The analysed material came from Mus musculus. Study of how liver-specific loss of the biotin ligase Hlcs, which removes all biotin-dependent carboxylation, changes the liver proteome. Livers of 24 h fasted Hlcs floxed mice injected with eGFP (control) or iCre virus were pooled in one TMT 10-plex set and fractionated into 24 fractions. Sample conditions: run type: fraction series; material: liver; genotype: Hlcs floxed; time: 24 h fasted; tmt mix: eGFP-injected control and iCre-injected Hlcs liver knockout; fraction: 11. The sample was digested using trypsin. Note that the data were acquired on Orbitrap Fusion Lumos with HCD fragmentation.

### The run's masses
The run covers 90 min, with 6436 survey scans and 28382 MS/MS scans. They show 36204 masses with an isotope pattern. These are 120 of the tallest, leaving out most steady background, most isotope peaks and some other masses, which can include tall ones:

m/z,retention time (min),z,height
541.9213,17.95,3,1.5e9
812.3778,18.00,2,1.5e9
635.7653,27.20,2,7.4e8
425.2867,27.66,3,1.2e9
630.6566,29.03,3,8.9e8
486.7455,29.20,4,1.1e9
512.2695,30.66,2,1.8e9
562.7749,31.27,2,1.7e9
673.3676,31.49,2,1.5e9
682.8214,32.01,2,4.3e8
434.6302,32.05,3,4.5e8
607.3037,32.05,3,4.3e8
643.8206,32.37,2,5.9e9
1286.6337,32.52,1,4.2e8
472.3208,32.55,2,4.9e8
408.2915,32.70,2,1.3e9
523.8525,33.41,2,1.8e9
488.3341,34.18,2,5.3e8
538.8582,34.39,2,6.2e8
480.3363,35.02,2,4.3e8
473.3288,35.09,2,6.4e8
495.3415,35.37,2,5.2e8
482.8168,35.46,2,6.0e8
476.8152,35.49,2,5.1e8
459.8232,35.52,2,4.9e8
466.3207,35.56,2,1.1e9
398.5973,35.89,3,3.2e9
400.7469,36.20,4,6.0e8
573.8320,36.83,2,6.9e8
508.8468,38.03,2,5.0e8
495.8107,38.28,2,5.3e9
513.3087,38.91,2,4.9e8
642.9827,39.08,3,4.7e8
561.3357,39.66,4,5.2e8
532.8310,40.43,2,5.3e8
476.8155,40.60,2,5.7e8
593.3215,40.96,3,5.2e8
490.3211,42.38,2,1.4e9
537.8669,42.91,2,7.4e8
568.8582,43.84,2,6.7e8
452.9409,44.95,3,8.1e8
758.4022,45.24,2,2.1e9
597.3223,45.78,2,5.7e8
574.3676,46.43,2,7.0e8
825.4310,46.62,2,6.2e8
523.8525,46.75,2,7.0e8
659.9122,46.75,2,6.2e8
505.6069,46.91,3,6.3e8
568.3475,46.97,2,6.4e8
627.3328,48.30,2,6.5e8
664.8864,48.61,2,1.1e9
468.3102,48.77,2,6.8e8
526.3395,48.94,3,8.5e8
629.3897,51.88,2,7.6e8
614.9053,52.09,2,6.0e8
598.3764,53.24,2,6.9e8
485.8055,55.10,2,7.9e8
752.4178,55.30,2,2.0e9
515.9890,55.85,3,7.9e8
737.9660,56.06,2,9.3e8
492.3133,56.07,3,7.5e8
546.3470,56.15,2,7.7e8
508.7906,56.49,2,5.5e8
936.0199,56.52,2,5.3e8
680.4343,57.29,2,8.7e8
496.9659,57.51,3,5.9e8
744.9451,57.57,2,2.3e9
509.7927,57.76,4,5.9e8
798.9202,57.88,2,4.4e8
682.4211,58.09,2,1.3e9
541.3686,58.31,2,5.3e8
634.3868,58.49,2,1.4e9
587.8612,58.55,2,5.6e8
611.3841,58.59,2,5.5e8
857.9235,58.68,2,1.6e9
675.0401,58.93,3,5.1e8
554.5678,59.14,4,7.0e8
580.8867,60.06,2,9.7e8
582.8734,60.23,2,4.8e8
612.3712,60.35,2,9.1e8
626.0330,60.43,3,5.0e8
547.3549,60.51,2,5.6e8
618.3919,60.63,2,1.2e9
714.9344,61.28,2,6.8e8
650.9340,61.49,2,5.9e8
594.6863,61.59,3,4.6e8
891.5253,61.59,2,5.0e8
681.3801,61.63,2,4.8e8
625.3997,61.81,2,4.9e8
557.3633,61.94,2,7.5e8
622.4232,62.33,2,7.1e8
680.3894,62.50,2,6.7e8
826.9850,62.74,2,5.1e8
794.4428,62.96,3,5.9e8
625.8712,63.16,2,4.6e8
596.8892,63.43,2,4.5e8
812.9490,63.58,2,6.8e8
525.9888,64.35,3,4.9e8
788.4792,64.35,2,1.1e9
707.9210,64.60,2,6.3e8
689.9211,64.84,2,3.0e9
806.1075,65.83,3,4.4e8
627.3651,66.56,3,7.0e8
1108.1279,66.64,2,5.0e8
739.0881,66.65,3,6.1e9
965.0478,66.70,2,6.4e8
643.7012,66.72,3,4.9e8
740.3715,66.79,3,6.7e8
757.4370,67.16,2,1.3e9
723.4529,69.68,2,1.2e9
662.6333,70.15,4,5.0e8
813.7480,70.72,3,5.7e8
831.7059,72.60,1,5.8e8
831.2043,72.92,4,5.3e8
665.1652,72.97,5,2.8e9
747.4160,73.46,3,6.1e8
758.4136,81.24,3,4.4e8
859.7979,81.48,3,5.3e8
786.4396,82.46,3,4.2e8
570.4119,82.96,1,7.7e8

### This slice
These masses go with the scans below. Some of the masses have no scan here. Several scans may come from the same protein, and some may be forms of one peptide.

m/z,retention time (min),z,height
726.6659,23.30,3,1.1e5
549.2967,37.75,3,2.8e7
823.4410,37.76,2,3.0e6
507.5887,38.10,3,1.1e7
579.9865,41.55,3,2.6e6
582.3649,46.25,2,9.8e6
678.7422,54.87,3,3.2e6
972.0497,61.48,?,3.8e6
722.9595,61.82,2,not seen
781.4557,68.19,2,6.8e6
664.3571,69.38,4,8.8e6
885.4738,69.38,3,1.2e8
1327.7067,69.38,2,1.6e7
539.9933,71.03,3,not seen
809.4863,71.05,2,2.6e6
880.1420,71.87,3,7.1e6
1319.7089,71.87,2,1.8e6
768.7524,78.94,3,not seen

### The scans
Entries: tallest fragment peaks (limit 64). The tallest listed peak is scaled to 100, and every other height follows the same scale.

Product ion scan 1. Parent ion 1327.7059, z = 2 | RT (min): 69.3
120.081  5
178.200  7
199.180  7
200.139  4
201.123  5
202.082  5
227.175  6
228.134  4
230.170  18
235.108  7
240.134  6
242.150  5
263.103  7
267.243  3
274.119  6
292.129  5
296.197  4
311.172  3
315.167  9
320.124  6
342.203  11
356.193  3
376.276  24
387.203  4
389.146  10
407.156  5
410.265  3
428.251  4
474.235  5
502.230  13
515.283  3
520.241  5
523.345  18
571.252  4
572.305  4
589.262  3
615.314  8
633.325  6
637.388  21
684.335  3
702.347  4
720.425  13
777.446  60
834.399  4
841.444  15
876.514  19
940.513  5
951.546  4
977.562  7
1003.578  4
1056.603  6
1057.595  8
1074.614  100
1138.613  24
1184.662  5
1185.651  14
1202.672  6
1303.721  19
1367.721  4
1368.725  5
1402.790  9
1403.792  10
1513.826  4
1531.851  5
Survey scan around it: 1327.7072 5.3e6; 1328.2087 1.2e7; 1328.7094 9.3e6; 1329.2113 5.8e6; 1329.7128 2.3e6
Peptide call: LLDFGSLSNLQVTQPTVGM[Oxidation]NFK[TMT6plex]
Probability: 0.90
Protein: Small ribosomal subunit protein eS17 (Rps17, P63276)
Interpreted peaks: 1074.614 [y8-CH4SO+], 777.446 [y5-CH4SO+], 1138.613 [y8+], 376.276 [y1+], 637.388 [y3+], 1303.721 [y10-CH4SO+], 876.514 [y6-CH4SO+], 230.170 [cleaved tag], 523.345 [y2+], 841.444 [y5+], 502.230 [int PTVGM[Oxidation]], 720.425 [y4-CH4SO+], 342.203 [b3+], 1403.792 [y11-CH4SO+ isotope], 1402.790 [y11-CH4SO+], 315.167 [int LSN], 615.314 [b6-H2O+], 977.562 [y7-CH4SO+], 199.180 [a2+], 633.325 [b6+], 227.175 [b2+], 1202.672 [y9-CH4SO+], 320.124 [int DFG], 274.119 [int FGS-H2O], 120.081 [immonium F], 1368.725 [y10+ isotope], 292.129 [int FGS], 407.156 [int DFGS], 940.513 [y6+], 1367.721 [y10+], 428.251 [int LSNL], 356.193 [int NLQ]

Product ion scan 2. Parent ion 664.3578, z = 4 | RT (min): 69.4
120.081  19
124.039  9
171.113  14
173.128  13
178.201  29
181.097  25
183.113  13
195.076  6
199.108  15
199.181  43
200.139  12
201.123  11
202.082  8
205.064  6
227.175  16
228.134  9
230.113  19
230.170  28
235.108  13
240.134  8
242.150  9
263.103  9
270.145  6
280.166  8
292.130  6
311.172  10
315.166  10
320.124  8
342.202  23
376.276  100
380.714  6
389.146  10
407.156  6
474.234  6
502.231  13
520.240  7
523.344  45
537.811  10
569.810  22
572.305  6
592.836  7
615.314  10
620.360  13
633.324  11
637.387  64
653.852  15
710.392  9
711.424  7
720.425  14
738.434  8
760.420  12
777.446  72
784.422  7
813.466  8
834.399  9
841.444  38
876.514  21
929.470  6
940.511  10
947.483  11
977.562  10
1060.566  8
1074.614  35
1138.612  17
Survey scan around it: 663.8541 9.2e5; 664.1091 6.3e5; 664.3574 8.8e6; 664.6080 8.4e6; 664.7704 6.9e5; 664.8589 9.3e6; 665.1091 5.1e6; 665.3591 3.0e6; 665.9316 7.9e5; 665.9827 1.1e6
The same neutral mass as scan 1, at another charge and at about the same time. Shared peaks include scan 1's b3+, b6+, y1+, y2+, y3+, y5+, y6+ and y8+.
Peptide call: LLDFGSLSNLQVTQPTVGM[Oxidation]NFK[TMT6plex]
Probability: 0.99
Protein: Small ribosomal subunit protein eS17 (Rps17, P63276)
Interpreted peaks: 376.276 [y1+], 777.446 [y5-CH4SO+], 637.387 [y3+], 523.344 [y2+], 199.181 [a2+], 841.444 [y5+], 1074.614 [y8-CH4SO+], 230.170 [cleaved tag], 181.097 [int PT-H2O], 342.202 [b3+], 569.810 [y8++], 876.514 [y6-CH4SO+], 120.081 [immonium F], 230.113 [int TQ], 1138.612 [y8+], 227.175 [b2+], 199.108 [int PT], 720.425 [y4-CH4SO+], 171.113 [int PT-CO], 235.108 [int DF-CO], 183.113 [int SL-H2O], 620.360 [y3-NH3+], 173.128 [int SL-CO], 502.231 [int PTVGM[Oxidation]], 200.139 [int NL-CO], 947.483 [b9+], 201.123 [int SL], 633.324 [b6+], 315.166 [int LSN], 615.314 [b6-H2O+], 977.562 [y7-CH4SO+], 537.811 [y8-CH4SO++], 940.511 [y6+], 242.150 [int LQ], 263.103 [int DF], 228.134 [int NL], 202.082 [int SN], 1060.566 [b10+], 320.124 [int DFG], 784.422 [y4+], 292.130 [int FGS], 929.470 [b9-H2O+], 407.156 [int DFGS], 205.064 [int GM[Oxidation]]

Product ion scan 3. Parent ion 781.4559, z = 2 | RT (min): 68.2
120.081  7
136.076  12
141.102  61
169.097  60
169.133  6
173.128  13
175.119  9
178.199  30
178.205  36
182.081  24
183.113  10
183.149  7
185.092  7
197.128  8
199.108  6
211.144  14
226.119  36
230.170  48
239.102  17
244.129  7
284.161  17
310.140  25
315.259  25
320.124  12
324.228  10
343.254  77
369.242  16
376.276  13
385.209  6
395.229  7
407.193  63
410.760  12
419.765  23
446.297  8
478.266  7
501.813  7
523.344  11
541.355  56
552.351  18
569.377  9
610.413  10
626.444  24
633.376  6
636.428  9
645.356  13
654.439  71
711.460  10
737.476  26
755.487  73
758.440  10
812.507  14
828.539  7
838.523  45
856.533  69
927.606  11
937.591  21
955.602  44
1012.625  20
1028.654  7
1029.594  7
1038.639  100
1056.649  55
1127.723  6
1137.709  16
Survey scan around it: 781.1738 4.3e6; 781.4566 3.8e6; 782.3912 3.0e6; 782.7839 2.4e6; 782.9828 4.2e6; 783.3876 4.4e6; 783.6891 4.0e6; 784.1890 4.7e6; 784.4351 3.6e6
Peptide call: [TMT6plex]-LPTITTVTVPAGY
Probability: 0.99
Protein: Alanine--glyoxylate aminotransferase (Agxt, O35423)
Interpreted peaks: 1038.639 [b8-H2O+], 343.254 [b1+], 755.487 [b5+], 654.439 [b4+], 856.533 [b6+], 407.193 [y4+], 141.102 [int PA-CO], 169.097 [int PA], 541.355 [b3+], 1056.649 [b8+], 230.170 [cleaved tag], 838.523 [b6-H2O+], 955.602 [b7+], 226.119 [int PAG], 737.476 [b5-H2O+], 310.140 [y3+], 315.259 [a1+], 182.081 [y1+], 626.444 [a4+], 937.591 [b7-H2O+], 239.102 [y2+], 1137.709 [b9-H2O+], 136.076 [immonium Y], 523.344 [b3-H2O+], 927.606 [a7+], 636.428 [b4-H2O+], 197.128 [int VP], 828.539 [a6+], 1028.654 [a8+], 169.133 [int VP-CO], 199.108 [int PT]

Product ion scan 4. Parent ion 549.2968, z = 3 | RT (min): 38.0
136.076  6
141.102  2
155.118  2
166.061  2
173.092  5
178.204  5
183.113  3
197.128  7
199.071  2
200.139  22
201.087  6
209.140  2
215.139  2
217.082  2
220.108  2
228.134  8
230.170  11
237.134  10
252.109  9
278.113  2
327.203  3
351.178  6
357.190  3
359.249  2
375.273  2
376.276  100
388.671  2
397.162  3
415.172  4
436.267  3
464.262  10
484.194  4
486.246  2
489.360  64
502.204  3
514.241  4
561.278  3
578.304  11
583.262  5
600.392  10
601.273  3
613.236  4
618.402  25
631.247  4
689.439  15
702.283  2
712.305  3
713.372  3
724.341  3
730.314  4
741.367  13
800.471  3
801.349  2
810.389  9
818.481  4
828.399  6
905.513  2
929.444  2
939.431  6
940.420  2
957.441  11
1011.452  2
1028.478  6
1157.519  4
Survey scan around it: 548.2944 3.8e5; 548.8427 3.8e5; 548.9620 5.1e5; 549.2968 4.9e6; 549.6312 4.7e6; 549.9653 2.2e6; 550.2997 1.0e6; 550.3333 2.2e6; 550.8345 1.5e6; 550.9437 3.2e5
Peptide call: NIVHNYSEAEIK[TMT6plex]
Probability: 0.99
Protein: Epsin-1 (Epn1, Q80VP1) (or a close relative)
Interpreted peaks: 376.276 [y1+], 489.360 [y2+], 618.402 [y3+], 200.139 [a2+], 689.439 [y4+], 741.367 [b6+], 578.304 [b5+], 957.441 [b8+], 230.170 [cleaved tag], 600.392 [y3-H2O+], 237.134 [int VH], 464.262 [b4+], 252.109 [int HN], 810.389 [b7-H2O+], 228.134 [b2+], 1028.478 [b9+], 136.076 [immonium Y], 201.087 [int EA], 828.399 [b7+], 939.431 [b8-H2O+], 351.178 [int VHN], 173.092 [int EA-CO], 415.172 [int HNY], 514.241 [int VHNY], 1157.519 [b10+], 818.481 [y5+], 561.278 [b5-NH3+], 724.341 [b6-NH3+], 327.203 [b3+], 436.267 [a4+], 713.372 [a6+], 800.471 [y5-H2O+], 502.204 [int HNYS], 199.071 [int SE-H2O], 940.420 [b8-NH3+], 217.082 [int SE], 209.140 [int VH-CO], 905.513 [y6+], 278.113 [int NY], 359.249 [y1-NH3+], 1011.452 [b9-NH3+], 929.444 [a8+]

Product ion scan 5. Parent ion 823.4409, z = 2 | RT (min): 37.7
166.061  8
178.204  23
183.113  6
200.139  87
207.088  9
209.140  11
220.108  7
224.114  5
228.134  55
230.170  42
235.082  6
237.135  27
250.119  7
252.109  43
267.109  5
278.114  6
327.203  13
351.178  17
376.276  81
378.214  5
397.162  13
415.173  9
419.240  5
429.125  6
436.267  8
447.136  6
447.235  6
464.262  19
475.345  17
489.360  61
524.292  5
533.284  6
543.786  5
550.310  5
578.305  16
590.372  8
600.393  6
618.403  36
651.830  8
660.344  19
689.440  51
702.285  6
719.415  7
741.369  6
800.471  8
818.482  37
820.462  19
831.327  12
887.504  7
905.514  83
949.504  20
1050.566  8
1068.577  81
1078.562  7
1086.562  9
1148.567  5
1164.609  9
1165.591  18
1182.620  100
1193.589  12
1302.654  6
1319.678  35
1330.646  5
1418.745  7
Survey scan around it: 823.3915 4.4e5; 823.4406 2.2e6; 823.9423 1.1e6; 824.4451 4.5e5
The same neutral mass as scan 4, at another charge and at about the same time. Shared peaks include scan 4's b5+, b6+, y1+, y2+, y3+, y4+, y5+ and y6+.
Peptide call: NIVHNYSEAEIK[TMT6plex]
Probability: 0.99
Protein: Epsin-1 (Epn1, Q80VP1) (or a close relative)
Interpreted peaks: 1182.620 [y8+], 200.139 [a2+], 905.514 [y6+], 376.276 [y1+], 1068.577 [y7+], 489.360 [y2+], 228.134 [b2+], 689.440 [y4+], 252.109 [int HN], 230.170 [cleaved tag], 818.482 [y5+], 618.403 [y3+], 1319.678 [y9+], 237.135 [int VH], 464.262 [b4+], 660.344 [y9++], 1165.591 [y8-NH3+], 351.178 [int VHN], 578.305 [b5+], 327.203 [b3+], 209.140 [int VH-CO], 1164.609 [y8-H2O+], 415.173 [int HNY], 436.267 [a4+], 800.471 [y5-H2O+], 651.830 [y9-NH3++], 1050.566 [y7-H2O+], 250.119 [int NY-CO], 1418.745 [y10+], 887.504 [y6-H2O+], 600.393 [y3-H2O+], 1302.654 [y9-NH3+], 278.114 [int NY], 447.235 [b4-NH3+], 741.369 [b6+], 224.114 [int HN-CO], 550.310 [a5+]

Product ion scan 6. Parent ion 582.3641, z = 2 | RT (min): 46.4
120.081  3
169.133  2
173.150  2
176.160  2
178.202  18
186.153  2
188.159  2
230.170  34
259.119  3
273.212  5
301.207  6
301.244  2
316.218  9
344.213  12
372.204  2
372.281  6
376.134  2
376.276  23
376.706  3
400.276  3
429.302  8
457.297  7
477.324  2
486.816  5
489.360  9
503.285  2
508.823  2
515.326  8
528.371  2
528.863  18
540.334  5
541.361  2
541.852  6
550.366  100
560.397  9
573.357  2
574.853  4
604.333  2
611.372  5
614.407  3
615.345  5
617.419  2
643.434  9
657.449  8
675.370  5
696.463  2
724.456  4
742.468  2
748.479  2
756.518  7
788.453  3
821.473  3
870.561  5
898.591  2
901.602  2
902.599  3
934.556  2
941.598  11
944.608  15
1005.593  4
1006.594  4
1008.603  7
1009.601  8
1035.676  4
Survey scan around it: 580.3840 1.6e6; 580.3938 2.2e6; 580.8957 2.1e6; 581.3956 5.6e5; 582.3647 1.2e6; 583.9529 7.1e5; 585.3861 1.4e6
Peptide call: [TMT6plex]-AMATAIK[TMT6plex]
Probability: 0.70
Protein: Prominin-1 (Prom1, O54990), if the peptide is right
Interpreted peaks: 230.170 [cleaved tag], 376.276 [y1+], 643.434 [y4-H2O+], 489.360 [y2+], 560.397 [y3+], 301.207 [b1+], 273.212 [a1+], 675.370 [b5+], 788.453 [b6+], 604.333 [b4+], 573.357 [parent-H2O++], 503.285 [b3+]

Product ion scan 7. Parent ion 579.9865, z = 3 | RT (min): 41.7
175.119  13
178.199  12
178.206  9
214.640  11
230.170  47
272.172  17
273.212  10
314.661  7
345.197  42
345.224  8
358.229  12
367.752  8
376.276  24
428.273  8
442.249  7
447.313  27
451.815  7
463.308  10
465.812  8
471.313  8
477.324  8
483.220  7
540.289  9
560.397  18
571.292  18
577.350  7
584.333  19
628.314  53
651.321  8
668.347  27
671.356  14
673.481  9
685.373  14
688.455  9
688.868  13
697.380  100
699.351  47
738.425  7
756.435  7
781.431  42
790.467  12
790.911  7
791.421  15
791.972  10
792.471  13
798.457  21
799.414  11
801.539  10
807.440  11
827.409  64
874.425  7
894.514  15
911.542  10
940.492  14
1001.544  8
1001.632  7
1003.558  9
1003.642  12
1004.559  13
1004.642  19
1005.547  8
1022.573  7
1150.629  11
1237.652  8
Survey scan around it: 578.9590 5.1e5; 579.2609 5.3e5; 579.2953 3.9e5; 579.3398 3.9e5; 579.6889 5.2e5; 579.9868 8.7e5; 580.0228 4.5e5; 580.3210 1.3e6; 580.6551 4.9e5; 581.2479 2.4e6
Peptide call: [TMT6plex]-DPEGAQILQERPR
Probability: 0.99
Protein: Ubiquinone biosynthesis protein COQ4 homolog, mitochondrial (Coq4, Q8BGB8)
Interpreted peaks: 697.380 [y12++], 827.409 [b6+], 628.314 [b4+], 699.351 [b5+], 230.170 [cleaved tag], 781.431 [y6-NH3+], 345.197 [b1+], 668.347 [y5-NH3+], 798.457 [y6+], 584.333 [y10++], 571.292 [b3+], 272.172 [y2+], 894.514 [y7-NH3+], 940.492 [b7+], 685.373 [y5+], 671.356 [a5+], 175.119 [y1+], 688.868 [y12-NH3++], 214.640 [y3++], 1150.629 [y10-NH3+], 799.414 [a6+], 911.542 [y7+], 540.289 [y4-NH3+], 428.273 [y3+], 1022.573 [y8-NH3+], 483.220 [int PEGAQ], 442.249 [b2+]

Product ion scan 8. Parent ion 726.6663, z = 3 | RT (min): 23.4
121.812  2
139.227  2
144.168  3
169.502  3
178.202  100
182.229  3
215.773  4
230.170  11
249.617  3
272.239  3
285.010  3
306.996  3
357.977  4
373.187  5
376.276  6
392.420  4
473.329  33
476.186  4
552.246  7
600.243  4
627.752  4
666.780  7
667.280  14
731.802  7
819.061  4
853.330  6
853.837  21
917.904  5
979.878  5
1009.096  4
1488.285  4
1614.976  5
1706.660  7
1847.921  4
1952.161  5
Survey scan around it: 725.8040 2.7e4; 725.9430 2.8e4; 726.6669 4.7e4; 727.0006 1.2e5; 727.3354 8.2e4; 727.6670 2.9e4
Peptide call: [TMT6plex]-DERDGGEDNDEEDPK[TMT6plex]
Probability: 0.90
Protein: Lethal(3)malignant brain tumor-like protein 3 (L3mbtl3, Q8BLB7)
Interpreted peaks: 473.329 [y2+], 230.170 [cleaved tag], 666.780 [b10++], 552.246 [b8++], 853.330 [b13++], 376.276 [y1+], 373.187 [b4++]

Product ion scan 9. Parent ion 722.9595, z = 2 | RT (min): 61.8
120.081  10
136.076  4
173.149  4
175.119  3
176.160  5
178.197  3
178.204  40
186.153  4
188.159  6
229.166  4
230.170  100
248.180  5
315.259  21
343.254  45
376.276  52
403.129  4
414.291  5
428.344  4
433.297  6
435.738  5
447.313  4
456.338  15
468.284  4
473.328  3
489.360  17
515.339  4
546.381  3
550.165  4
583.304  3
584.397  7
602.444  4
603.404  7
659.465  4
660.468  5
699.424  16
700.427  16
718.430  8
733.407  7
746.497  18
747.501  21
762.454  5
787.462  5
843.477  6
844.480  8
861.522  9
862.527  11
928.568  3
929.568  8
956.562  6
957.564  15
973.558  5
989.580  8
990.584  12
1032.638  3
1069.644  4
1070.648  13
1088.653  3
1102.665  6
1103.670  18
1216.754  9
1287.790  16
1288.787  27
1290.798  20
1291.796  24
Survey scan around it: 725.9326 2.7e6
Peptide call: [TMT6plex]-LIQDSGLLK[TMT6plex]
Probability: 0.99
Protein: Stabilin-2 (Stab2, Q8R4U0)
Interpreted peaks: 230.170 [cleaved tag], 376.276 [y1+], 343.254 [b1+], 315.259 [a1+], 746.497 [y5+], 489.360 [y2+], 699.424 [b4+], 456.338 [b2+], 861.522 [y6+], 989.580 [y7+], 584.397 [b3+], 843.477 [b6+], 1102.665 [y8+], 956.562 [b7+], 602.444 [y3+], 1069.644 [b8+], 659.465 [y4+], 428.344 [a2+], 928.568 [a7+]

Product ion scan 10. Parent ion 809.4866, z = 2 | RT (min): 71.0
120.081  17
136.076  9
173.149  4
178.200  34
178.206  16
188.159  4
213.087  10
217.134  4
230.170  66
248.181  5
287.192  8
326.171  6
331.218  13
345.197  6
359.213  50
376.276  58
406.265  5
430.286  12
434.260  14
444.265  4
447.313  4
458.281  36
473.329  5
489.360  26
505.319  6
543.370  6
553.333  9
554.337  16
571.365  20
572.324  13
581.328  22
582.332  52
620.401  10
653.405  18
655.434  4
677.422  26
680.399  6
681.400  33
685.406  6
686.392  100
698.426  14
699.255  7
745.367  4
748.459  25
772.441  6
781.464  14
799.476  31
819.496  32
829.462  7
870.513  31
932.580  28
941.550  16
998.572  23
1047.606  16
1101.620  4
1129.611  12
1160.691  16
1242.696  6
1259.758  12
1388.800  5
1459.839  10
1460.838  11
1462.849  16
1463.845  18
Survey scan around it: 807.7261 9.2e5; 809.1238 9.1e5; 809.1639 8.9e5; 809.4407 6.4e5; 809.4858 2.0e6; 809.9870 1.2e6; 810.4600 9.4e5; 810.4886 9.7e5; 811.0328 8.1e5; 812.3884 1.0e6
Peptide call: [TMT6plex]-EVLDIAAGMIK[TMT6plex]
Probability: 0.99
Protein: Methionine aminopeptidase 1 (Metap1, Q8BP48)
Interpreted peaks: 686.392 [b4+], 230.170 [cleaved tag], 376.276 [y1+], 359.213 [b1+], 458.281 [b2+], 819.496 [y6+], 799.476 [b5+], 870.513 [b6+], 932.580 [y7+], 489.360 [y2+], 677.422 [y4+], 748.459 [y5+], 998.572 [b8+], 571.365 [b3+], 1160.691 [y9+], 941.550 [b7+], 1047.606 [y8+], 781.464 [b5-H2O+], 331.218 [a1+], 1129.611 [b9+], 430.286 [a2+], 1259.758 [y10+], 620.401 [y3+], 1242.696 [b10+], 543.370 [a3+], 1101.620 [a9+]

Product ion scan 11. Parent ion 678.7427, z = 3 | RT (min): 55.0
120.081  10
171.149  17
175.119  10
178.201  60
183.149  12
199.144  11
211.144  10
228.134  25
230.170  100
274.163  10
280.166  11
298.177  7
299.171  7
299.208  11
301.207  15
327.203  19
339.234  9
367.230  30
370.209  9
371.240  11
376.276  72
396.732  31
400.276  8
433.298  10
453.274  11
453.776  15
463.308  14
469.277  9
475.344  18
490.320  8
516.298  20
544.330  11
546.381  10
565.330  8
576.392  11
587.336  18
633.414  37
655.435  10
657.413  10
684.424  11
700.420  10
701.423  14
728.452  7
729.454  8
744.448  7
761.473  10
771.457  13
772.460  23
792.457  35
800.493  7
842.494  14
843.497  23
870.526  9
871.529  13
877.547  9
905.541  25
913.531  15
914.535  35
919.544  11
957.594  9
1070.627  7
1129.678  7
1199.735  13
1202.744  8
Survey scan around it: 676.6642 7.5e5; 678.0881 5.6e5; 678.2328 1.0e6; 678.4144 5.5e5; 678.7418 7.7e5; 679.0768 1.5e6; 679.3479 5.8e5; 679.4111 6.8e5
Peptide call: [TMT6plex]-HPTLNLPLSAQGTVK[TMT6plex]
Probability: 0.99
Protein: Tapasin-related protein (Tapbpl, Q8VD31)
Interpreted peaks: 230.170 [cleaved tag], 376.276 [y1+], 633.414 [y4+], 792.457 [b5+], 396.732 [b5++], 367.230 [b1+], 905.541 [b6+], 475.344 [y2+], 576.392 [y3+], 919.544 [y7+], 280.166 [int PLS-H2O], 453.274 [b6++], 274.163 [b3-H2O++], 761.473 [y5+], 877.547 [a6+], 339.234 [a1+], 565.330 [b3+], 744.448 [y5-NH3+], 1129.678 [y9+], 298.177 [int PLS]

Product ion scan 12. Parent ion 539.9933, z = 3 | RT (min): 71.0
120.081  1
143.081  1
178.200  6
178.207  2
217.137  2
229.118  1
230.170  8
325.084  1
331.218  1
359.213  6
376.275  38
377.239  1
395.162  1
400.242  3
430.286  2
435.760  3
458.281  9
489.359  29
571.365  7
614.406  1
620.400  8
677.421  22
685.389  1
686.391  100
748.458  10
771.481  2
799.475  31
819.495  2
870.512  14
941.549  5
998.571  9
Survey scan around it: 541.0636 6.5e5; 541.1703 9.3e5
The same neutral mass as scan 10, in a different charge state and at about the same time. The peaks in common include scan 10's b7+, b8+, y1+, y2+, y3+, y4+, y5+ and y6+.
Peptide call: [TMT6plex]-EVLDIAAGMIK[TMT6plex]
Probability: 0.99
Protein: Methionine aminopeptidase 1 (Metap1, Q8BP48)
Interpreted peaks: 686.391 [b4+], 376.275 [y1+], 799.475 [b5+], 489.359 [y2+], 677.421 [y4+], 870.512 [b6+], 748.458 [y5+], 458.281 [b2+], 998.571 [b8+], 230.170 [cleaved tag], 620.400 [y3+], 571.365 [b3+], 359.213 [b1+], 941.549 [b7+], 819.495 [y6+], 771.481 [a5+], 430.286 [a2+], 229.118 [int LD], 143.081 [int AA], 331.218 [a1+]

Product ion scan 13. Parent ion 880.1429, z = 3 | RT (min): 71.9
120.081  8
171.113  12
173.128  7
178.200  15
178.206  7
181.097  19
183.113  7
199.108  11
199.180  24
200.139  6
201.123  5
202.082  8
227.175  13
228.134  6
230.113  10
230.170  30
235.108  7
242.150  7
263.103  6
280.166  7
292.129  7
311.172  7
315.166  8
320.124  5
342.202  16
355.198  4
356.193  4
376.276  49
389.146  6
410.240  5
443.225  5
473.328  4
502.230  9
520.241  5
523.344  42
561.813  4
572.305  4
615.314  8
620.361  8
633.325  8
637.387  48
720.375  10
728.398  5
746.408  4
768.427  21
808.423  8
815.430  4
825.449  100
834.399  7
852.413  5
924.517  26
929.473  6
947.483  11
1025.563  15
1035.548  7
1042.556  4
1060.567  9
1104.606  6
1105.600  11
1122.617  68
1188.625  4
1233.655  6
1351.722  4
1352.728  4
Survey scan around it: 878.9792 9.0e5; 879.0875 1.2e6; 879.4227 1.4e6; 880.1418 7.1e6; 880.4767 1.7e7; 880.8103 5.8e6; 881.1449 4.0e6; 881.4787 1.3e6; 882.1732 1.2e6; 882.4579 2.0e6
Against scan 1, the neutral mass is about 15.99 Da lighter. Recurring here: scan 1's b2+, b3+, b6+, y1+, y2+ and y3+. Shifted by that mass: that scan's y5+ to 825.449, y6+ to 924.517, y8+ to 1122.617, y10+ to 1351.722.
Peptide call: LLDFGSLSNLQVTQPTVGMNFK[TMT6plex]
Probability: 0.99
Protein: Small ribosomal subunit protein eS17 (Rps17, P63276)
Interpreted peaks: 825.449 [y5+], 1122.617 [y8+], 376.276 [y1+], 637.387 [y3+], 523.344 [y2+], 230.170 [cleaved tag], 924.517 [y6+], 199.180 [a2+], 768.427 [y4+], 181.097 [int PT-H2O], 342.202 [b3+], 1025.563 [y7+], 227.175 [b2+], 171.113 [int PT-CO], 1105.600 [y8-NH3+], 199.108 [int PT], 947.483 [b9+], 230.113 [int TQ], 1060.567 [b10+], 620.361 [y3-NH3+], 315.166 [int LSN], 615.314 [b6-H2O+], 202.082 [int SN], 120.081 [immonium F], 633.325 [b6+], 808.423 [y5-NH3+], 292.129 [int FGS], 183.113 [int SL-H2O], 173.128 [int SL-CO], 235.108 [int DF-CO], 242.150 [int LQ], 228.134 [int NL], 200.139 [int NL-CO], 1104.606 [y8-H2O+], 1233.655 [y9-NH3+], 929.473 [b9-H2O+], 263.103 [int DF], 320.124 [int DFG], 201.123 [int SL], 443.225 [int SNLQ], 728.398 [b7-H2O+], 355.198 [int PTVG], 356.193 [int NLQ], 746.408 [b7+], 815.430 [b8-H2O+], 561.813 [y8++], 1352.728 [y10+ isotope], 1351.722 [y10+], 1188.625 [b11+], 1042.556 [b10-H2O+]

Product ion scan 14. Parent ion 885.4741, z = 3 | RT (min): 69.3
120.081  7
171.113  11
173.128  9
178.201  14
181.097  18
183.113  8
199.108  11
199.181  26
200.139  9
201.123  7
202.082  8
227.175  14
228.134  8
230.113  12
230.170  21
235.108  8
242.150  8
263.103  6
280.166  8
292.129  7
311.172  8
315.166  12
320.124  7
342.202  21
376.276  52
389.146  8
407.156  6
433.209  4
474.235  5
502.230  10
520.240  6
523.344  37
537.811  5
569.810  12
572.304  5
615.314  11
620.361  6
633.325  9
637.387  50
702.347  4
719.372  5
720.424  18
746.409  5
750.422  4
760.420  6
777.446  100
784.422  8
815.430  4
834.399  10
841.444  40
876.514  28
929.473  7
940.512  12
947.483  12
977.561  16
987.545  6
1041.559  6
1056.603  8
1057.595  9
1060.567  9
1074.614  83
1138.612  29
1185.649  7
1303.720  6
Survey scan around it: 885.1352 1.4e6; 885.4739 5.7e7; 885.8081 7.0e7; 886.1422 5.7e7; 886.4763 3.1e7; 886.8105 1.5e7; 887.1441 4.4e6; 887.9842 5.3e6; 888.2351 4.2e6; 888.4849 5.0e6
Same neutral mass as scan 2, at another charge and at about the same time. Shared peaks include that scan's y1+, y2+, y3+, y4+, y5+, y6+, y8+ and y8++.
Peptide call: LLDFGSLSNLQVTQPTVGM[Oxidation]NFK[TMT6plex]
Probability: 0.99
Protein: Small ribosomal subunit protein eS17 (Rps17, P63276)
Interpreted peaks: 777.446 [y5-CH4SO+], 1074.614 [y8-CH4SO+], 376.276 [y1+], 637.387 [y3+], 841.444 [y5+], 523.344 [y2+], 1138.612 [y8+], 876.514 [y6-CH4SO+], 199.181 [a2+], 230.170 [cleaved tag], 342.202 [b3+], 181.097 [int PT-H2O], 720.424 [y4-CH4SO+], 977.561 [y7-CH4SO+], 227.175 [b2+], 315.166 [int LSN], 569.810 [y8++], 940.512 [y6+], 230.113 [int TQ], 947.483 [b9+], 199.108 [int PT], 615.314 [b6-H2O+], 171.113 [int PT-CO], 502.230 [int PTVGM[Oxidation]], 173.128 [int SL-CO], 200.139 [int NL-CO], 1060.567 [b10+], 633.325 [b6+], 202.082 [int SN], 242.150 [int LQ], 183.113 [int SL-H2O], 784.422 [y4+], 235.108 [int DF-CO], 228.134 [int NL], 201.123 [int SL], 929.473 [b9-H2O+], 120.081 [immonium F], 292.129 [int FGS], 320.124 [int DFG], 1303.720 [y10-CH4SO+], 407.156 [int DFGS], 620.361 [y3-NH3+], 263.103 [int DF], 1041.559 [y7+], 537.811 [y8-CH4SO++], 746.409 [b7+], 433.209 [int LDFG], 815.430 [b8-H2O+]

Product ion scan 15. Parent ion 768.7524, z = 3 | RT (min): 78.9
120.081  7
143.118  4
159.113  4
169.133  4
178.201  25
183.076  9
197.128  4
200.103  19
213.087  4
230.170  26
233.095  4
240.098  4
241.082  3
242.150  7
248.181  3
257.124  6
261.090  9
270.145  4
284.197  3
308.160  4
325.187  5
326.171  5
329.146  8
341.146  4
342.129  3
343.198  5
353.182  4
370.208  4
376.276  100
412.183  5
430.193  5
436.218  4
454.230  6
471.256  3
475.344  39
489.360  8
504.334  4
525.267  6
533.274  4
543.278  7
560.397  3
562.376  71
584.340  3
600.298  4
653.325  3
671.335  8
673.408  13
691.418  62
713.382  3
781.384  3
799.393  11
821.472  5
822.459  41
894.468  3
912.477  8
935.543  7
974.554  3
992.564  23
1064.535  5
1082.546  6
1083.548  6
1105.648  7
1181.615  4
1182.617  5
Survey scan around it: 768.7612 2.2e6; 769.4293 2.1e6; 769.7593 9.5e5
Peptide call: AQETLQQLTSVLGLMESVK[TMT6plex]
Probability: 0.90
Protein: Perilipin-3 (Plin3, Q9DBG5)
Interpreted peaks: 376.276 [y1+], 562.376 [y3+], 691.418 [y4+], 822.459 [y5+], 475.344 [y2+], 230.170 [cleaved tag], 992.564 [y7+], 200.103 [b2+], 673.408 [y4-H2O+], 799.393 [b7+], 183.076 [b2-NH3+], 261.090 [int ME], 912.477 [b8+], 329.146 [b3+], 671.335 [b6+], 543.278 [b5+], 935.543 [y6+], 242.150 [int LQ], 1105.648 [y8+], 1083.548 [b10-H2O+ isotope], 1082.546 [b10-H2O+], 525.267 [b5-H2O+], 257.124 [int QQ], 430.193 [b4+], 412.183 [b4-H2O+], 343.198 [int TLQ], 1182.617 [b11-H2O+ isotope], 325.187 [int TLQ-H2O], 233.095 [int ME-CO], 1181.615 [b11-H2O+], 370.208 [int LQQ], 284.197 [int LGL], 894.468 [b8-H2O+], 974.554 [y7-H2O+], 471.256 [int TLQQ], 781.384 [b7-H2O+], 653.325 [b6-H2O+]

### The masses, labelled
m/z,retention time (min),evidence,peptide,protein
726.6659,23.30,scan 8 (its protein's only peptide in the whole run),[TMT6plex]-DERDGGEDNDEEDPK[TMT6plex],L3mbtl3 (rests on one peptide)
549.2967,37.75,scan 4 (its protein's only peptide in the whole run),NIVHNYSEAEIK[TMT6plex],Epn1 (or a close relative) (rests on one peptide)
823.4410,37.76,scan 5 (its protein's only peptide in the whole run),NIVHNYSEAEIK[TMT6plex],Epn1 (or a close relative) (rests on one peptide)
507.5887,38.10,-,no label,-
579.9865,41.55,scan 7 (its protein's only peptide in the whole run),[TMT6plex]-DPEGAQILQERPR,Coq4 (rests on one peptide)
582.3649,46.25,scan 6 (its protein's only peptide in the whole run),[TMT6plex]-AMATAIK[TMT6plex] (uncertain),"Prom1, if the peptide is right (rests on one peptide)"
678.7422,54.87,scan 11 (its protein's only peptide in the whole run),[TMT6plex]-HPTLNLPLSAQGTVK[TMT6plex],Tapbpl (rests on one peptide)
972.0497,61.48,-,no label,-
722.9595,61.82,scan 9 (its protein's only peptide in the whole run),[TMT6plex]-LIQDSGLLK[TMT6plex],Stab2 (rests on one peptide)
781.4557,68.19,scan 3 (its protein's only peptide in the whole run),[TMT6plex]-LPTITTVTVPAGY,Agxt (rests on one peptide)
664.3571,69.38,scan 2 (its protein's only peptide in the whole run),LLDFGSLSNLQVTQPTVGM[Oxidation]NFK[TMT6plex],Rps17 (rests on one peptide)
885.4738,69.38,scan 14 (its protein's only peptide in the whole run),LLDFGSLSNLQVTQPTVGM[Oxidation]NFK[TMT6plex],Rps17 (rests on one peptide)
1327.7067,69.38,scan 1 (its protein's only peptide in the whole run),LLDFGSLSNLQVTQPTVGM[Oxidation]NFK[TMT6plex],Rps17 (rests on one peptide)
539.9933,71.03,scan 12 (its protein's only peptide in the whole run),[TMT6plex]-EVLDIAAGMIK[TMT6plex],Metap1 (rests on one peptide)
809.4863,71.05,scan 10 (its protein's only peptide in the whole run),[TMT6plex]-EVLDIAAGMIK[TMT6plex],Metap1 (rests on one peptide)
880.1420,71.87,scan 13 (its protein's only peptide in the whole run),LLDFGSLSNLQVTQPTVGMNFK[TMT6plex],Rps17 (rests on one peptide)
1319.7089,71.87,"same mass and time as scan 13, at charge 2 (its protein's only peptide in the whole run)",LLDFGSLSNLQVTQPTVGMNFK[TMT6plex],Rps17 (rests on one peptide)
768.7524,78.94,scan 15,AQETLQQLTSVLGLMESVK[TMT6plex],Plin3